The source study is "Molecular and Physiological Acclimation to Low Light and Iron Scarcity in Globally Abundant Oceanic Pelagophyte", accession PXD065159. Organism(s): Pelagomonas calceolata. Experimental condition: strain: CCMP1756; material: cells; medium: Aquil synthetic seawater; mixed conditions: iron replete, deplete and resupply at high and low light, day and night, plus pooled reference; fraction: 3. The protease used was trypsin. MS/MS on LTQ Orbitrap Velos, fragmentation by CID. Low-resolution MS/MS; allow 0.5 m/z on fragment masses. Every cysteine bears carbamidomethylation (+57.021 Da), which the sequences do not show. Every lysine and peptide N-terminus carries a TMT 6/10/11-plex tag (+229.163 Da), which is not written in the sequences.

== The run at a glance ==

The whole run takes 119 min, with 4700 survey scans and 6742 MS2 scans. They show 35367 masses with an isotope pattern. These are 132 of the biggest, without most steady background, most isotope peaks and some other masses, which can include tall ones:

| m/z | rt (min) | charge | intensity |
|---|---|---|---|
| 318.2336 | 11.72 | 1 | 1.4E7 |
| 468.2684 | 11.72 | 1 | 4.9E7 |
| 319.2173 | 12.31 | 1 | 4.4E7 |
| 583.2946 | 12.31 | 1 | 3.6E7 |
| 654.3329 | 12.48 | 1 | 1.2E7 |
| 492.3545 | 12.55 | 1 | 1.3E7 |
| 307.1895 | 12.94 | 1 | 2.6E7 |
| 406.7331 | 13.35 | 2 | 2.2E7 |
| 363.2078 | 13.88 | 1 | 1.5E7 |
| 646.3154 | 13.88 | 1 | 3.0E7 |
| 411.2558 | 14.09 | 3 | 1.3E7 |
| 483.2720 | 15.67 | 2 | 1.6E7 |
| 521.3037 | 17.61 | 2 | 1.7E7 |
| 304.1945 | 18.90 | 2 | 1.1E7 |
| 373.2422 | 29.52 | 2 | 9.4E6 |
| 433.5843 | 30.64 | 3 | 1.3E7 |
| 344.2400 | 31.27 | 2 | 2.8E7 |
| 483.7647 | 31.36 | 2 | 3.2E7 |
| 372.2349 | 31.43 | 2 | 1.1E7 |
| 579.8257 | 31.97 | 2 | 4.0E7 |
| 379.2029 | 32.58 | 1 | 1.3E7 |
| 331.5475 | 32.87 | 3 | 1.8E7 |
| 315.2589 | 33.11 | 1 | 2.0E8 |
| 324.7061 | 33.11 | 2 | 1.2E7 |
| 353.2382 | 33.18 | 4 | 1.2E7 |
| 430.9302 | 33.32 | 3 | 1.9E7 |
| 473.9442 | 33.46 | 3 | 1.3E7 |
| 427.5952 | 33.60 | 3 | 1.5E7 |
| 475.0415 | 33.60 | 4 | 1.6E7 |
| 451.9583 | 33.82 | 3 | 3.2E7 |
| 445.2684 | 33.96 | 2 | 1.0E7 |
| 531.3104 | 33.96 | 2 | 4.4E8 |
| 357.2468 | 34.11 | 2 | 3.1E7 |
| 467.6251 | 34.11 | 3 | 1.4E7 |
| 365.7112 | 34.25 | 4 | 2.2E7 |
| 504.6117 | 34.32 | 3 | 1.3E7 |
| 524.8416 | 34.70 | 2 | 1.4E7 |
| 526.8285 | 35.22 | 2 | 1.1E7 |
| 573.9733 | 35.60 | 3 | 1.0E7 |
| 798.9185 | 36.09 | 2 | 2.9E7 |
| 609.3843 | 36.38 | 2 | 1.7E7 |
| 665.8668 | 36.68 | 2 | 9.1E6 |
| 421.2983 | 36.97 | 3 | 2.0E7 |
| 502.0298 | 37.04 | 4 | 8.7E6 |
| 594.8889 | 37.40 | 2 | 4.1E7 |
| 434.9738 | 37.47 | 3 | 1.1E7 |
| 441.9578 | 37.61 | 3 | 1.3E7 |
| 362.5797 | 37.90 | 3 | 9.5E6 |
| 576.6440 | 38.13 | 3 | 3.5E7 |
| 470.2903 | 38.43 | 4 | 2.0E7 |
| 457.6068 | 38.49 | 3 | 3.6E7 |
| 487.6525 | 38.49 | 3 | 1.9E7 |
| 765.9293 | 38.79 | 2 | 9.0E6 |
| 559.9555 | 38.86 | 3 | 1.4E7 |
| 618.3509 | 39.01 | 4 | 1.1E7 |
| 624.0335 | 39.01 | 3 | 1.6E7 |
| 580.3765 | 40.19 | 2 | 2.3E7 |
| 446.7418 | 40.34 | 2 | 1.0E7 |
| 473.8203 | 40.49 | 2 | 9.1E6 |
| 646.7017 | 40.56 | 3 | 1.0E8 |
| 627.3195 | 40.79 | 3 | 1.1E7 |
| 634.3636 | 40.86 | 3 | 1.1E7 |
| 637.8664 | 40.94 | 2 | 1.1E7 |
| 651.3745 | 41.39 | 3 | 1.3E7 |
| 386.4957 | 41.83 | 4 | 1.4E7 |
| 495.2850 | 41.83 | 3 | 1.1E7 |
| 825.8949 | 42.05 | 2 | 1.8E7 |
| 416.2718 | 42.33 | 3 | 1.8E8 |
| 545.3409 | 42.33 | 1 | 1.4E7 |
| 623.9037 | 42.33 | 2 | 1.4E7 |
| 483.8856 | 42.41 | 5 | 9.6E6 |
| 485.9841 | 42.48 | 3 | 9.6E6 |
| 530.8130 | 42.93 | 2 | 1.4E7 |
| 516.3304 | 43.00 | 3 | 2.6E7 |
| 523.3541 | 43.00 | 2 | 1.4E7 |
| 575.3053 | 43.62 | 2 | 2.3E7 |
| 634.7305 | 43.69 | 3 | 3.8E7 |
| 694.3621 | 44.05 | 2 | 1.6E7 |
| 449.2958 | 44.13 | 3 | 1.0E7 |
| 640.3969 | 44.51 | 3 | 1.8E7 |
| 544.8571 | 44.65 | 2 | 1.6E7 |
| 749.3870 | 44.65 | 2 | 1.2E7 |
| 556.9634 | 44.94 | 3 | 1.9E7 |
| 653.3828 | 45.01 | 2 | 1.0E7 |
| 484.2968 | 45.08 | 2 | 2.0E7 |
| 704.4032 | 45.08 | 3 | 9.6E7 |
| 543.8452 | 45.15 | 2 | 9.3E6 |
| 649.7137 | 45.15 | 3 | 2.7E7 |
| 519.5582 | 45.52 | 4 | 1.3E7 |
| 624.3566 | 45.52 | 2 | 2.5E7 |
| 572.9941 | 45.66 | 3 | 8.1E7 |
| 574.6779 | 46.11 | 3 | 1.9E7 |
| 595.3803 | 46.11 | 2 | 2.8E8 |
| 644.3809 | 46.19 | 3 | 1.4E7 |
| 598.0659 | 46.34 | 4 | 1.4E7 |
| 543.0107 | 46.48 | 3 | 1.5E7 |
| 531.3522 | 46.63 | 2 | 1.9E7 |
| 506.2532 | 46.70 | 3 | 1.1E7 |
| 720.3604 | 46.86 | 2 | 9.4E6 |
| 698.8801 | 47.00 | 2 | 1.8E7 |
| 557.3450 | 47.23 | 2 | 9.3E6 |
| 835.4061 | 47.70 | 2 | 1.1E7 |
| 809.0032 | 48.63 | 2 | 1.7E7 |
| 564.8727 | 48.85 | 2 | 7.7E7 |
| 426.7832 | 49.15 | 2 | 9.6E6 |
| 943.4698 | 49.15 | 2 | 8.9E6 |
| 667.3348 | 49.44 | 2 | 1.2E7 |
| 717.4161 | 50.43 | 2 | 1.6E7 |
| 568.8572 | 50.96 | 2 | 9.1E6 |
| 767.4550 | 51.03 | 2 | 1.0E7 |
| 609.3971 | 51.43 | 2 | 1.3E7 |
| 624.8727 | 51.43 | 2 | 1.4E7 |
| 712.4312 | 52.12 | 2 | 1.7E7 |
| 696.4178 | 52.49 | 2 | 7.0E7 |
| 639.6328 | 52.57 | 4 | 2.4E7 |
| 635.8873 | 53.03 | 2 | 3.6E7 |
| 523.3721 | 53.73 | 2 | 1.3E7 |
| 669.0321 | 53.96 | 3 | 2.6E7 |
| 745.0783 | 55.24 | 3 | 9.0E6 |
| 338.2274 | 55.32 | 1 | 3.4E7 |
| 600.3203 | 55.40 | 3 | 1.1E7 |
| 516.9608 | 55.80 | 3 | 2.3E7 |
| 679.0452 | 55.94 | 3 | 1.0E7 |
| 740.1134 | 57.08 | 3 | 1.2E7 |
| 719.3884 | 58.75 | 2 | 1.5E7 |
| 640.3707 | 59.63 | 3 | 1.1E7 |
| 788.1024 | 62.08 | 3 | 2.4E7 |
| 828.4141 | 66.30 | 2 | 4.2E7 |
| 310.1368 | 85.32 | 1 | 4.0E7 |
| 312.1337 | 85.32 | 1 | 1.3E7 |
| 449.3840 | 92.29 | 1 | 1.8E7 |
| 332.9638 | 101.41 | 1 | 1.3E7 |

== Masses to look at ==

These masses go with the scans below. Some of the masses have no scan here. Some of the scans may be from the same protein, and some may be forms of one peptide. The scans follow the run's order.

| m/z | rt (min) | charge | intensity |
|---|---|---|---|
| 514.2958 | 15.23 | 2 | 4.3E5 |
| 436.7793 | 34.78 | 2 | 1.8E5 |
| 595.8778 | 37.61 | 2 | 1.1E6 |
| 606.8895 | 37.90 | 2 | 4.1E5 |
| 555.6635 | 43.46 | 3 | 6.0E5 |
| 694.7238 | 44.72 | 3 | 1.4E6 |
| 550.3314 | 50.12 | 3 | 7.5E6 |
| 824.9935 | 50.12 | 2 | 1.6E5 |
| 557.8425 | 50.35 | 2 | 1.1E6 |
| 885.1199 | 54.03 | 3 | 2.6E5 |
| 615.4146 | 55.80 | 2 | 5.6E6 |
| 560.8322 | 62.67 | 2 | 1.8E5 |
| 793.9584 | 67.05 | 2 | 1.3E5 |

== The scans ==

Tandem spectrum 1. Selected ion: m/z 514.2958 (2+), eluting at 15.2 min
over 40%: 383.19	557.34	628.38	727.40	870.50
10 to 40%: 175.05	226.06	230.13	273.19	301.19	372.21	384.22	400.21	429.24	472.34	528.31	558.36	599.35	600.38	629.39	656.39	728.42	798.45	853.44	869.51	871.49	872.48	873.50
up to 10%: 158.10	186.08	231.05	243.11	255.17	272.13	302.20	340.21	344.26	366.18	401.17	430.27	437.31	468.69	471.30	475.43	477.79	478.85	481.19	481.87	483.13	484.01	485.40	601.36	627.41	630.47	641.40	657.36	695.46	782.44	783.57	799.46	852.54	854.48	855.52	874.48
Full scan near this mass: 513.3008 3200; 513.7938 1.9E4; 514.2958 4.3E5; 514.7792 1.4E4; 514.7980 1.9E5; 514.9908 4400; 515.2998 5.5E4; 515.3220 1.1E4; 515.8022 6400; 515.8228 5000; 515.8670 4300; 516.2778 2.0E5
Candidates:
1. AAGAGAPGAR [near certain]
Protein: Tripeptidyl-peptidase II (PCAL00307_LOCUS17511, A0A7S4A349)
Identified fragments:
y(1) 175.05
y(4) 400.21
y(5) 471.30
y(6) 528.31
y(7) 599.35
y(8) 656.39
y(9) 727.40
b(1) 301.19
b(2) 372.21
b(3) 429.24
b(5) 557.34
b(6) 628.38
b(8) 782.44
b(9) 853.44
y(1)-NH3 158.10
y(4)-NH3 383.19
a(1) 273.19
a(2) 344.26
a(4) 472.34
a(6) 600.38
y(4)-NH3 isotope 384.22
b(3) isotope 430.27
b(5) isotope 558.36
b(6) isotope 629.39
y(8) isotope 657.36
y(9) isotope 728.42
b(8) isotope 783.57
b(9) isotope 854.48

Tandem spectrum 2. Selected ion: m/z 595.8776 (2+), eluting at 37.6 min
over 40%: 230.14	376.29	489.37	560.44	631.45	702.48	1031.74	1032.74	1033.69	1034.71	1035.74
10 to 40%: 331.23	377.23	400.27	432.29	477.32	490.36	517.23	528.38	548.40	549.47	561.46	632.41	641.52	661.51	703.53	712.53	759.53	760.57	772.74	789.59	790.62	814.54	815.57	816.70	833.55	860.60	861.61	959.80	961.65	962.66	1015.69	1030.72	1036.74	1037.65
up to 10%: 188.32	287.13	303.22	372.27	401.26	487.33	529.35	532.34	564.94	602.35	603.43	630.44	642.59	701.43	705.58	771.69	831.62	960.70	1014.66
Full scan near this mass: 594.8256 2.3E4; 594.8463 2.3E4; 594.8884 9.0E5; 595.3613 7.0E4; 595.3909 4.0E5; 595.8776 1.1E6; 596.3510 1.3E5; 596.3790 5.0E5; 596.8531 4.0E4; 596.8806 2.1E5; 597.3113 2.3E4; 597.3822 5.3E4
Candidates:
1. TTGAAALK [near certain]
Protein: Tripeptidyl-peptidase II (PCAL00307_LOCUS17511, A0A7S4A349)
Identified fragments:
y(1) 376.29
y(3) 560.44
y(4) 631.45
y(5) 702.48
y(6) 759.53
y(7) 860.60
b(1) 331.23
b(2) 432.29
b(7) 815.57
a(1) 303.22
a(4) 532.34
y(2) or b(3) 489.37
y(1) isotope 377.23
y(3) isotope 561.46
y(4) isotope 632.41
y(5) isotope 703.53
y(6) isotope 760.57
b(7) isotope 816.70
y(7) isotope 861.61

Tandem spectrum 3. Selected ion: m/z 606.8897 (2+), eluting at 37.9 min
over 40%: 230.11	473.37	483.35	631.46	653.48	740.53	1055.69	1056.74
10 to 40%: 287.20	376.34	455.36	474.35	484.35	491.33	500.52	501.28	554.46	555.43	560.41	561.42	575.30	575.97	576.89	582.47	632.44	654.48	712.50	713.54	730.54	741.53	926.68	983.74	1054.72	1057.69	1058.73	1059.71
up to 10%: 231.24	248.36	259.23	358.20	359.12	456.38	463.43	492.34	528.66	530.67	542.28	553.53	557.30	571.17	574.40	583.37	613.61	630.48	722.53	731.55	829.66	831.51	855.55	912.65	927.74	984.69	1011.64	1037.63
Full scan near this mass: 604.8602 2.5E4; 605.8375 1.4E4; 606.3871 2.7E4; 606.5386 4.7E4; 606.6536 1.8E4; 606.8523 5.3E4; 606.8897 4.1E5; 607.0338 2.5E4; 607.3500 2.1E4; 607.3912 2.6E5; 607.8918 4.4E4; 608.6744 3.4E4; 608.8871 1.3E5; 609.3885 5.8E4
Candidates:
1. GPVVASPK [near certain]
Protein: Tripeptidyl-peptidase II (PCAL00307_LOCUS17511, A0A7S4A349)
Identified fragments:
y(1) 376.34
y(2) 473.37
y(3) 560.41
y(4) 631.46
y(5) 730.54
y(6) 829.66
y(7) 926.68
b(1) 287.20
b(3) 483.35
b(4) 582.47
b(5) 653.48
b(6) 740.53
b(6)-H2O 722.53
a(1) 259.23
a(3) 455.36
y(5)-H2O or a(6) 712.50
y(2) isotope 474.35
b(3) isotope 484.35
y(3) isotope 561.42
b(4) isotope 583.37
y(4) isotope 632.44
b(5) isotope 654.48
y(5) isotope 731.55
b(6) isotope 741.53
y(7) isotope 927.74

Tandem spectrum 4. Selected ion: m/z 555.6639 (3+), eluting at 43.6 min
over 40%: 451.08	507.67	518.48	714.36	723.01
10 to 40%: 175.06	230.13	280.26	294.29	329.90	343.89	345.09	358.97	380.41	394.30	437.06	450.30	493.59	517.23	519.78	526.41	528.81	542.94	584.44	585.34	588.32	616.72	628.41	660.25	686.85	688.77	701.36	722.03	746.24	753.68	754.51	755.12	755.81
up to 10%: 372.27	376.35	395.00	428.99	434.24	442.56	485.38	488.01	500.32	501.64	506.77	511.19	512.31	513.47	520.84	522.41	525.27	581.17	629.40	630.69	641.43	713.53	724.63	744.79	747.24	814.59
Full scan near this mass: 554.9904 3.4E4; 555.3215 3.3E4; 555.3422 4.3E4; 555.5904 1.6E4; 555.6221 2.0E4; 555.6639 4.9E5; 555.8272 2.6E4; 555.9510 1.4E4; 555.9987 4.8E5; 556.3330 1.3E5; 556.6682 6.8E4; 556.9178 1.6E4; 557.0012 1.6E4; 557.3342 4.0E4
Candidates:
1. KVTLLAM(+15.99)SGDR [near certain]
Protein: ATP synthase gamma chain, chloroplastic (PECAL_2P14720, A0A8J2SDI0)
Identified fragments:
y(1) 175.06
y(4) 434.24
y(5) 581.17
b(1)^2 294.29
b(2)^2 343.89
b(3)^2 394.30
b(4)^2 451.08
b(5)^2 507.67
b(6)^2 542.94
b(7)^2 616.72
b(8)^2 660.25
b(9)^2 688.77
b(10)^2 746.24

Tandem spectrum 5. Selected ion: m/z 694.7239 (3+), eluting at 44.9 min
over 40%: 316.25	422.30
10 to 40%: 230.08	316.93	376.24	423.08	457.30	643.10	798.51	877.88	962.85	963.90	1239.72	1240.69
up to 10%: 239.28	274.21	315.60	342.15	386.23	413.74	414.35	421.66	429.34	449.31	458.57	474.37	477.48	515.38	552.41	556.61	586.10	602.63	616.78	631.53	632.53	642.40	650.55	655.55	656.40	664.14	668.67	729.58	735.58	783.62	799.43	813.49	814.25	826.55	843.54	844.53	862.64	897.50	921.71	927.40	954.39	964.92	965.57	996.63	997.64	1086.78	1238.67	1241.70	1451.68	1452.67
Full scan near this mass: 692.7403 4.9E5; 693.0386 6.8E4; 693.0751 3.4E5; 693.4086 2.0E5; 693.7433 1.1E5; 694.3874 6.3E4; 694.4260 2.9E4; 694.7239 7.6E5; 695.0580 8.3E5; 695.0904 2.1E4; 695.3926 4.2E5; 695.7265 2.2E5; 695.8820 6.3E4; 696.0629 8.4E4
Candidates:
1. VGAPEDVVAGDPDVRK [near certain]
Protein: K Homology domain-containing protein (PECAL_6P08400, A0A8J2T296)
Identified fragments:
y(1) 376.24
y(3) 631.53
y(3)^2 316.25
y(5) 843.54
y(5)^2 422.30
y(10)^2 643.10
y(13)^2 813.49
y(15)^2 877.88
b(2) 386.23
b(3) 457.30
b(6) 798.51
b(7) 897.50
b(8) 996.63
b(11) 1239.72
b(13) 1451.68
y(2)-NH3 515.38
y(5)-NH3 826.55
a(3) 429.34
b(6) isotope 799.43
y(5) isotope 844.53
b(11) isotope 1240.69
b(13) isotope 1452.67

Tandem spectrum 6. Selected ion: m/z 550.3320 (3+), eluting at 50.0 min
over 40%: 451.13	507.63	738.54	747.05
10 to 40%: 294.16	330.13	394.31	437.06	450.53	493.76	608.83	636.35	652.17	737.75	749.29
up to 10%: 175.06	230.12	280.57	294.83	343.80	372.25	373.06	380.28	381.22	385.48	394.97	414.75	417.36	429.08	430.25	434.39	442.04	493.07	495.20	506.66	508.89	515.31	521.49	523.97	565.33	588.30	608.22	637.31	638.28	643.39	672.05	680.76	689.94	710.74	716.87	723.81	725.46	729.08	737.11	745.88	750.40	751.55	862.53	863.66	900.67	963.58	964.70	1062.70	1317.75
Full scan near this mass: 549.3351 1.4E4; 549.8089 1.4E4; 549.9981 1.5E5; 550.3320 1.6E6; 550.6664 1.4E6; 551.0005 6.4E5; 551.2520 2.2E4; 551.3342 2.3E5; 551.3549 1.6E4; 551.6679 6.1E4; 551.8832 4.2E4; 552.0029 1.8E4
Compared with scan 4, this peptide measures about 16.00 Da lighter. Recurring here: that scan's b(1)^2, b(2)^2, b(3)^2, b(4)^2, b(5)^2, y(1) and y(4). Shifted by that mass, divided by the ion's charge: scan 4's b(7)^2 to 608.83, b(8)^2 to 652.17, b(9)^2 to 680.76, b(10)^2 to 737.75, y(5) to 565.33.
Candidates:
1. KVTLLAMSGDR [near certain]
Protein: ATP synthase gamma chain, chloroplastic (PECAL_2P14720, A0A8J2SDI0)
Identified fragments:
y(1) 175.06
y(4) 434.39
y(5) 565.33
y(6) 636.35
y(7) 749.29
y(8) 862.53
y(9) 963.58
y(10) 1062.70
b(1)^2 294.16
b(2)^2 343.80
b(3)^2 394.31
b(4) 900.67
b(4)^2 451.13
b(5)^2 507.63
b(7)^2 608.83
b(8)^2 652.17
b(9)^2 680.76
b(10)^2 737.75
y(3)-NH3 330.13
y(6) isotope 637.31
y(7) isotope 750.40
y(8) isotope 863.66
y(9) isotope 964.70

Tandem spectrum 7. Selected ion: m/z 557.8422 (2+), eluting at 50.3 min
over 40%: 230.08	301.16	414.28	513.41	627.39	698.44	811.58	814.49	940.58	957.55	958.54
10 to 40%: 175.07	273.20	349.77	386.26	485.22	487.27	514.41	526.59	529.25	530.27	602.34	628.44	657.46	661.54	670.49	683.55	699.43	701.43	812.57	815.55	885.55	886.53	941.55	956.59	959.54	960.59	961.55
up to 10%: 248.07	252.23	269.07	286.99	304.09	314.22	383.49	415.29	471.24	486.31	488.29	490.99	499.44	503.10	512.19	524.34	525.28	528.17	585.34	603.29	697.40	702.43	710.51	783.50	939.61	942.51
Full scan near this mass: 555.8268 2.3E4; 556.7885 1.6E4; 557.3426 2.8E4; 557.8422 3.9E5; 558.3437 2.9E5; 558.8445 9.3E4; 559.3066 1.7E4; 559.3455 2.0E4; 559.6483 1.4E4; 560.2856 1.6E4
Candidates:
1. ALVNALER [near certain]
Protein: monogalactosyldiacylglycerol synthase (PECAL_1P31660, A0A8J2WFQ1)
Identified fragments:
y(1) 175.07
y(2) 304.09
y(5) 602.34
y(6) 701.43
y(7) 814.49
b(1) 301.16
b(2) 414.28
b(3) 513.41
b(4) 627.39
b(5) 698.44
b(6) 811.58
b(7) 940.58
y(4)-NH3 471.24
y(5)-NH3 585.34
a(1) 273.20
a(2) 386.26
a(5) 670.49
a(6) 783.50
b(2) isotope 415.29
b(3) isotope 514.41
y(5) isotope 603.29
b(4) isotope 628.44
b(5) isotope 699.43
y(6) isotope 702.43
b(6) isotope 812.57
y(7) isotope 815.55
b(7) isotope 941.55

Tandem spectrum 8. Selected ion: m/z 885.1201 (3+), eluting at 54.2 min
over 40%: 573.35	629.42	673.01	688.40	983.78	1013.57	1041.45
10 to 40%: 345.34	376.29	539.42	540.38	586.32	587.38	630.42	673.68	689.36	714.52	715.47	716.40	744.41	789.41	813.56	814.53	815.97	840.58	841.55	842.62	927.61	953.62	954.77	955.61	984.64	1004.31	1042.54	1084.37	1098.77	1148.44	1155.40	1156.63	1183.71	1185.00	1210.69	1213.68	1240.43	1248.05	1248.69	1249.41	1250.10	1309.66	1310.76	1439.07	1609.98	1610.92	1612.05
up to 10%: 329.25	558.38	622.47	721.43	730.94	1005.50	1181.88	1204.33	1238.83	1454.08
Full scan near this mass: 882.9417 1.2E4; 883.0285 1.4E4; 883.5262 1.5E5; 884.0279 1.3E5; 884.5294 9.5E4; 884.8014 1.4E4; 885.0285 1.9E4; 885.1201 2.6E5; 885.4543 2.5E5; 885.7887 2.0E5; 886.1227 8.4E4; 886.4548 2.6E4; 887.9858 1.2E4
Candidates:
1. DIDDTSFGNDTAAKDAAQALR [near certain]
Protein: Tripeptidyl-peptidase II (PCAL00307_LOCUS17511, A0A7S4A349)
Identified fragments:
y(5) 558.38
y(6) 629.42
y(7) 744.41
y(11)^2 673.01
y(14)^2 815.97
y(17)^2 983.78
y(18)^2 1041.45
y(19)^2 1098.77
y(20)^2 1155.40
b(1) 345.34
b(3) 573.35
b(4) 688.40
b(5) 789.41
b(10) 1309.66
b(17)^2 1084.37
b(18)^2 1148.44
b(19)^2 1183.71
b(20)^2 1240.43
y(5)-H2O 540.38
y(10)^2 or y(16)^3 622.47
y(6) isotope 630.42
b(4) isotope 689.36
b(10) isotope 1310.76

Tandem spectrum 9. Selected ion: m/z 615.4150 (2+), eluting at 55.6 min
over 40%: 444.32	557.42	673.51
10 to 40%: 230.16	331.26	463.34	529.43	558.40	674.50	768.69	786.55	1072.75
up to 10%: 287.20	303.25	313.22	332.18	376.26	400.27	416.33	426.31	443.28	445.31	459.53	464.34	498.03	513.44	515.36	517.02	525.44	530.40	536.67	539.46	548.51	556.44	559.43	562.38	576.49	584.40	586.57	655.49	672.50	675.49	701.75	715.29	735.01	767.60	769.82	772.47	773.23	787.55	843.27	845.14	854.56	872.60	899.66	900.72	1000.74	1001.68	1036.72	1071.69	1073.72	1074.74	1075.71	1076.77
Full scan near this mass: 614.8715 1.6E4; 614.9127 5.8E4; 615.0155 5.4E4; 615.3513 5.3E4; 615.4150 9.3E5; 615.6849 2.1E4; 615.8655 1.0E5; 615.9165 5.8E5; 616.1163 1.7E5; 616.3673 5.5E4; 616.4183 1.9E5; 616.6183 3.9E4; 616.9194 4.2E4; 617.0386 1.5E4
Candidates:
1. TLLPLSK [near certain]
Protein: ATP synthase gamma chain, chloroplastic (PECAL_2P14720, A0A8J2SDI0)
Identified fragments:
y(1) 376.26
y(2) 463.34
y(3) 576.49
y(4) 673.51
y(5) 786.55
y(6) 899.66
b(1) 331.26
b(2) 444.32
b(3) 557.42
b(5) 767.60
b(6) 854.56
y(4)-H2O 655.49
b(2)-H2O 426.31
b(3)-H2O 539.46
a(1) 303.25
a(2) 416.33
a(3) 529.43
y(2) isotope 464.34
y(4) isotope 674.50
y(5) isotope 787.55
y(6) isotope 900.72

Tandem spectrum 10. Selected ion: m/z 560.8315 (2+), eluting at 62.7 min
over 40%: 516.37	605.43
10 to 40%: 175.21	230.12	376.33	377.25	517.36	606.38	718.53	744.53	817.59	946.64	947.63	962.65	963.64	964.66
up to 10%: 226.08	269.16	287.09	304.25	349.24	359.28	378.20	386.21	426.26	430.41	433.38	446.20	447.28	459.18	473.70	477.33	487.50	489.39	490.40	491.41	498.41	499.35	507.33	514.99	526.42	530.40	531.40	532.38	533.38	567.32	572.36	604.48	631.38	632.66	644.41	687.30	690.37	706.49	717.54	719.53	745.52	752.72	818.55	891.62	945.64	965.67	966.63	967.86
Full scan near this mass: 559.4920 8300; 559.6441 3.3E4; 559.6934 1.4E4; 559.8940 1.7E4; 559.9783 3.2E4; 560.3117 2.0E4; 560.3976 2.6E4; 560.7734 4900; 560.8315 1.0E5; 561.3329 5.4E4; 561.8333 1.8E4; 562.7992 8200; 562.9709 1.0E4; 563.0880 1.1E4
Candidates:
1. FLDLVER [near certain]
Protein: SAP domain-containing protein (PECAL_2P18530, A0A8J2SAB3)
Identified fragments:
y(1) 175.21
y(2) 304.25
y(4) 516.37
y(5) 631.38
y(6) 744.53
b(2) 490.40
b(3) 605.43
b(4) 718.53
b(5) 817.59
b(6) 946.64
y(4)-H2O 498.41
y(4)-NH3 499.35
a(1) 349.24
b(2) isotope 491.41
y(4) isotope 517.36
b(3) isotope 606.38
b(4) isotope 719.53
b(5) isotope 818.55
b(6) isotope 947.63

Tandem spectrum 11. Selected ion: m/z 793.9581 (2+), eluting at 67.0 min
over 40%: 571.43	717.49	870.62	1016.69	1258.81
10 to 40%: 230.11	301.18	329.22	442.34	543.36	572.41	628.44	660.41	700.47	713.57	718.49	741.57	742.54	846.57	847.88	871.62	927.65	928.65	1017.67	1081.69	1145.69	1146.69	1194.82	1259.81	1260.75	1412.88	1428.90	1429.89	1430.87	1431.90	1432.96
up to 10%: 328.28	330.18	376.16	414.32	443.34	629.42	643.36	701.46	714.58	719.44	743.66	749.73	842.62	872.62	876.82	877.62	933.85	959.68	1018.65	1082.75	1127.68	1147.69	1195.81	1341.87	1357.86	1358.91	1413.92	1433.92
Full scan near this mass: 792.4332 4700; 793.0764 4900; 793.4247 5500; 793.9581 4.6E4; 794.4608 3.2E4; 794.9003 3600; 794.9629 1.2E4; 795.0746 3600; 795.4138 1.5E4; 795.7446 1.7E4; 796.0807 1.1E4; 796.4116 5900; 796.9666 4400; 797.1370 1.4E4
Candidates:
1. VLEGLEGPGLFAR [near certain]
Protein: Peptidyl-prolyl cis-trans isomerase (PECAL_1P32540, A0A8J2WV17)
Identified fragments:
y(6) 660.41
y(7) 717.49
y(8) 846.57
y(9) 959.68
y(10) 1016.69
y(11) 1145.69
y(12) 1258.81
b(1) 329.22
b(2) 442.34
b(3) 571.43
b(4) 628.44
b(5) 741.57
b(6) 870.62
b(7) 927.65
b(9) 1081.69
b(10) 1194.82
b(11) 1341.87
b(12) 1412.88
y(6)-NH3 643.36
y(7)-NH3 700.47
y(11)-H2O 1127.68
a(2) 414.32
a(3) 543.36
a(5) 713.57
a(6) 842.62
b(2) isotope 443.34
b(3) isotope 572.41
b(4) isotope 629.42
y(7)-NH3 isotope 701.46
y(7) isotope 718.49
b(5) isotope 742.54
b(6) isotope 871.62
b(7) isotope 928.65
y(10) isotope 1017.67
b(9) isotope 1082.75
y(11) isotope 1146.69
b(10) isotope 1195.81
y(12) isotope 1259.81
b(12) isotope 1413.92

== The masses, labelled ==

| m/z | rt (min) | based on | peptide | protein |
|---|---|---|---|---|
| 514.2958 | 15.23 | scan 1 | AAGAGAPGAR | Tripeptidyl-peptidase II (A0A7S4A349) |
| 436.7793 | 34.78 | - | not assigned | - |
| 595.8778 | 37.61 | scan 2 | TTGAAALK | Tripeptidyl-peptidase II (A0A7S4A349) |
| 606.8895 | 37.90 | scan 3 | GPVVASPK | Tripeptidyl-peptidase II (A0A7S4A349) |
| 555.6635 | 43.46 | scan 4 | KVTLLAM(+15.99)SGDR | ATP synthase gamma chain, chloroplastic (A0A8J2SDI0) |
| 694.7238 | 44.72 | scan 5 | VGAPEDVVAGDPDVRK | K Homology domain-containing protein (A0A8J2T296) |
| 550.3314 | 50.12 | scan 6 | KVTLLAMSGDR | ATP synthase gamma chain, chloroplastic (A0A8J2SDI0) |
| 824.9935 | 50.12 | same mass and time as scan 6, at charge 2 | KVTLLAMSGDR | ATP synthase gamma chain, chloroplastic (A0A8J2SDI0) |
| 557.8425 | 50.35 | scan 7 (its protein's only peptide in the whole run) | ALVNALER | monogalactosyldiacylglycerol synthase (A0A8J2WFQ1) (rests on one peptide) |
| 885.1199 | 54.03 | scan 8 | DIDDTSFGNDTAAKDAAQALR | Tripeptidyl-peptidase II (A0A7S4A349) |
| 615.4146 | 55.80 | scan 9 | TLLPLSK | ATP synthase gamma chain, chloroplastic (A0A8J2SDI0) |
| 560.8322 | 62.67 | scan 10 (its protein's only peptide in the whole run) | FLDLVER | SAP domain-containing protein (A0A8J2SAB3) (rests on one peptide) |
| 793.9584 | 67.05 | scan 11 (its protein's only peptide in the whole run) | VLEGLEGPGLFAR | Peptidyl-prolyl cis-trans isomerase (A0A8J2WV17) (rests on one peptide) |

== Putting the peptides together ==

- Scans 1, 2, 3 and 8: 4 peptides of Tripeptidyl-peptidase II (PCAL00307_LOCUS17511, A0A7S4A349). These scans cover residues 74-81, 611-620, 877-884 and 1251-1271 of its 1400 residues.
- Scans 4, 6 and 9: 2 peptides of ATP synthase gamma chain, chloroplastic (PECAL_2P14720, A0A8J2SDI0). These scans cover residues 107-117 and 218-224 of its 345 residues.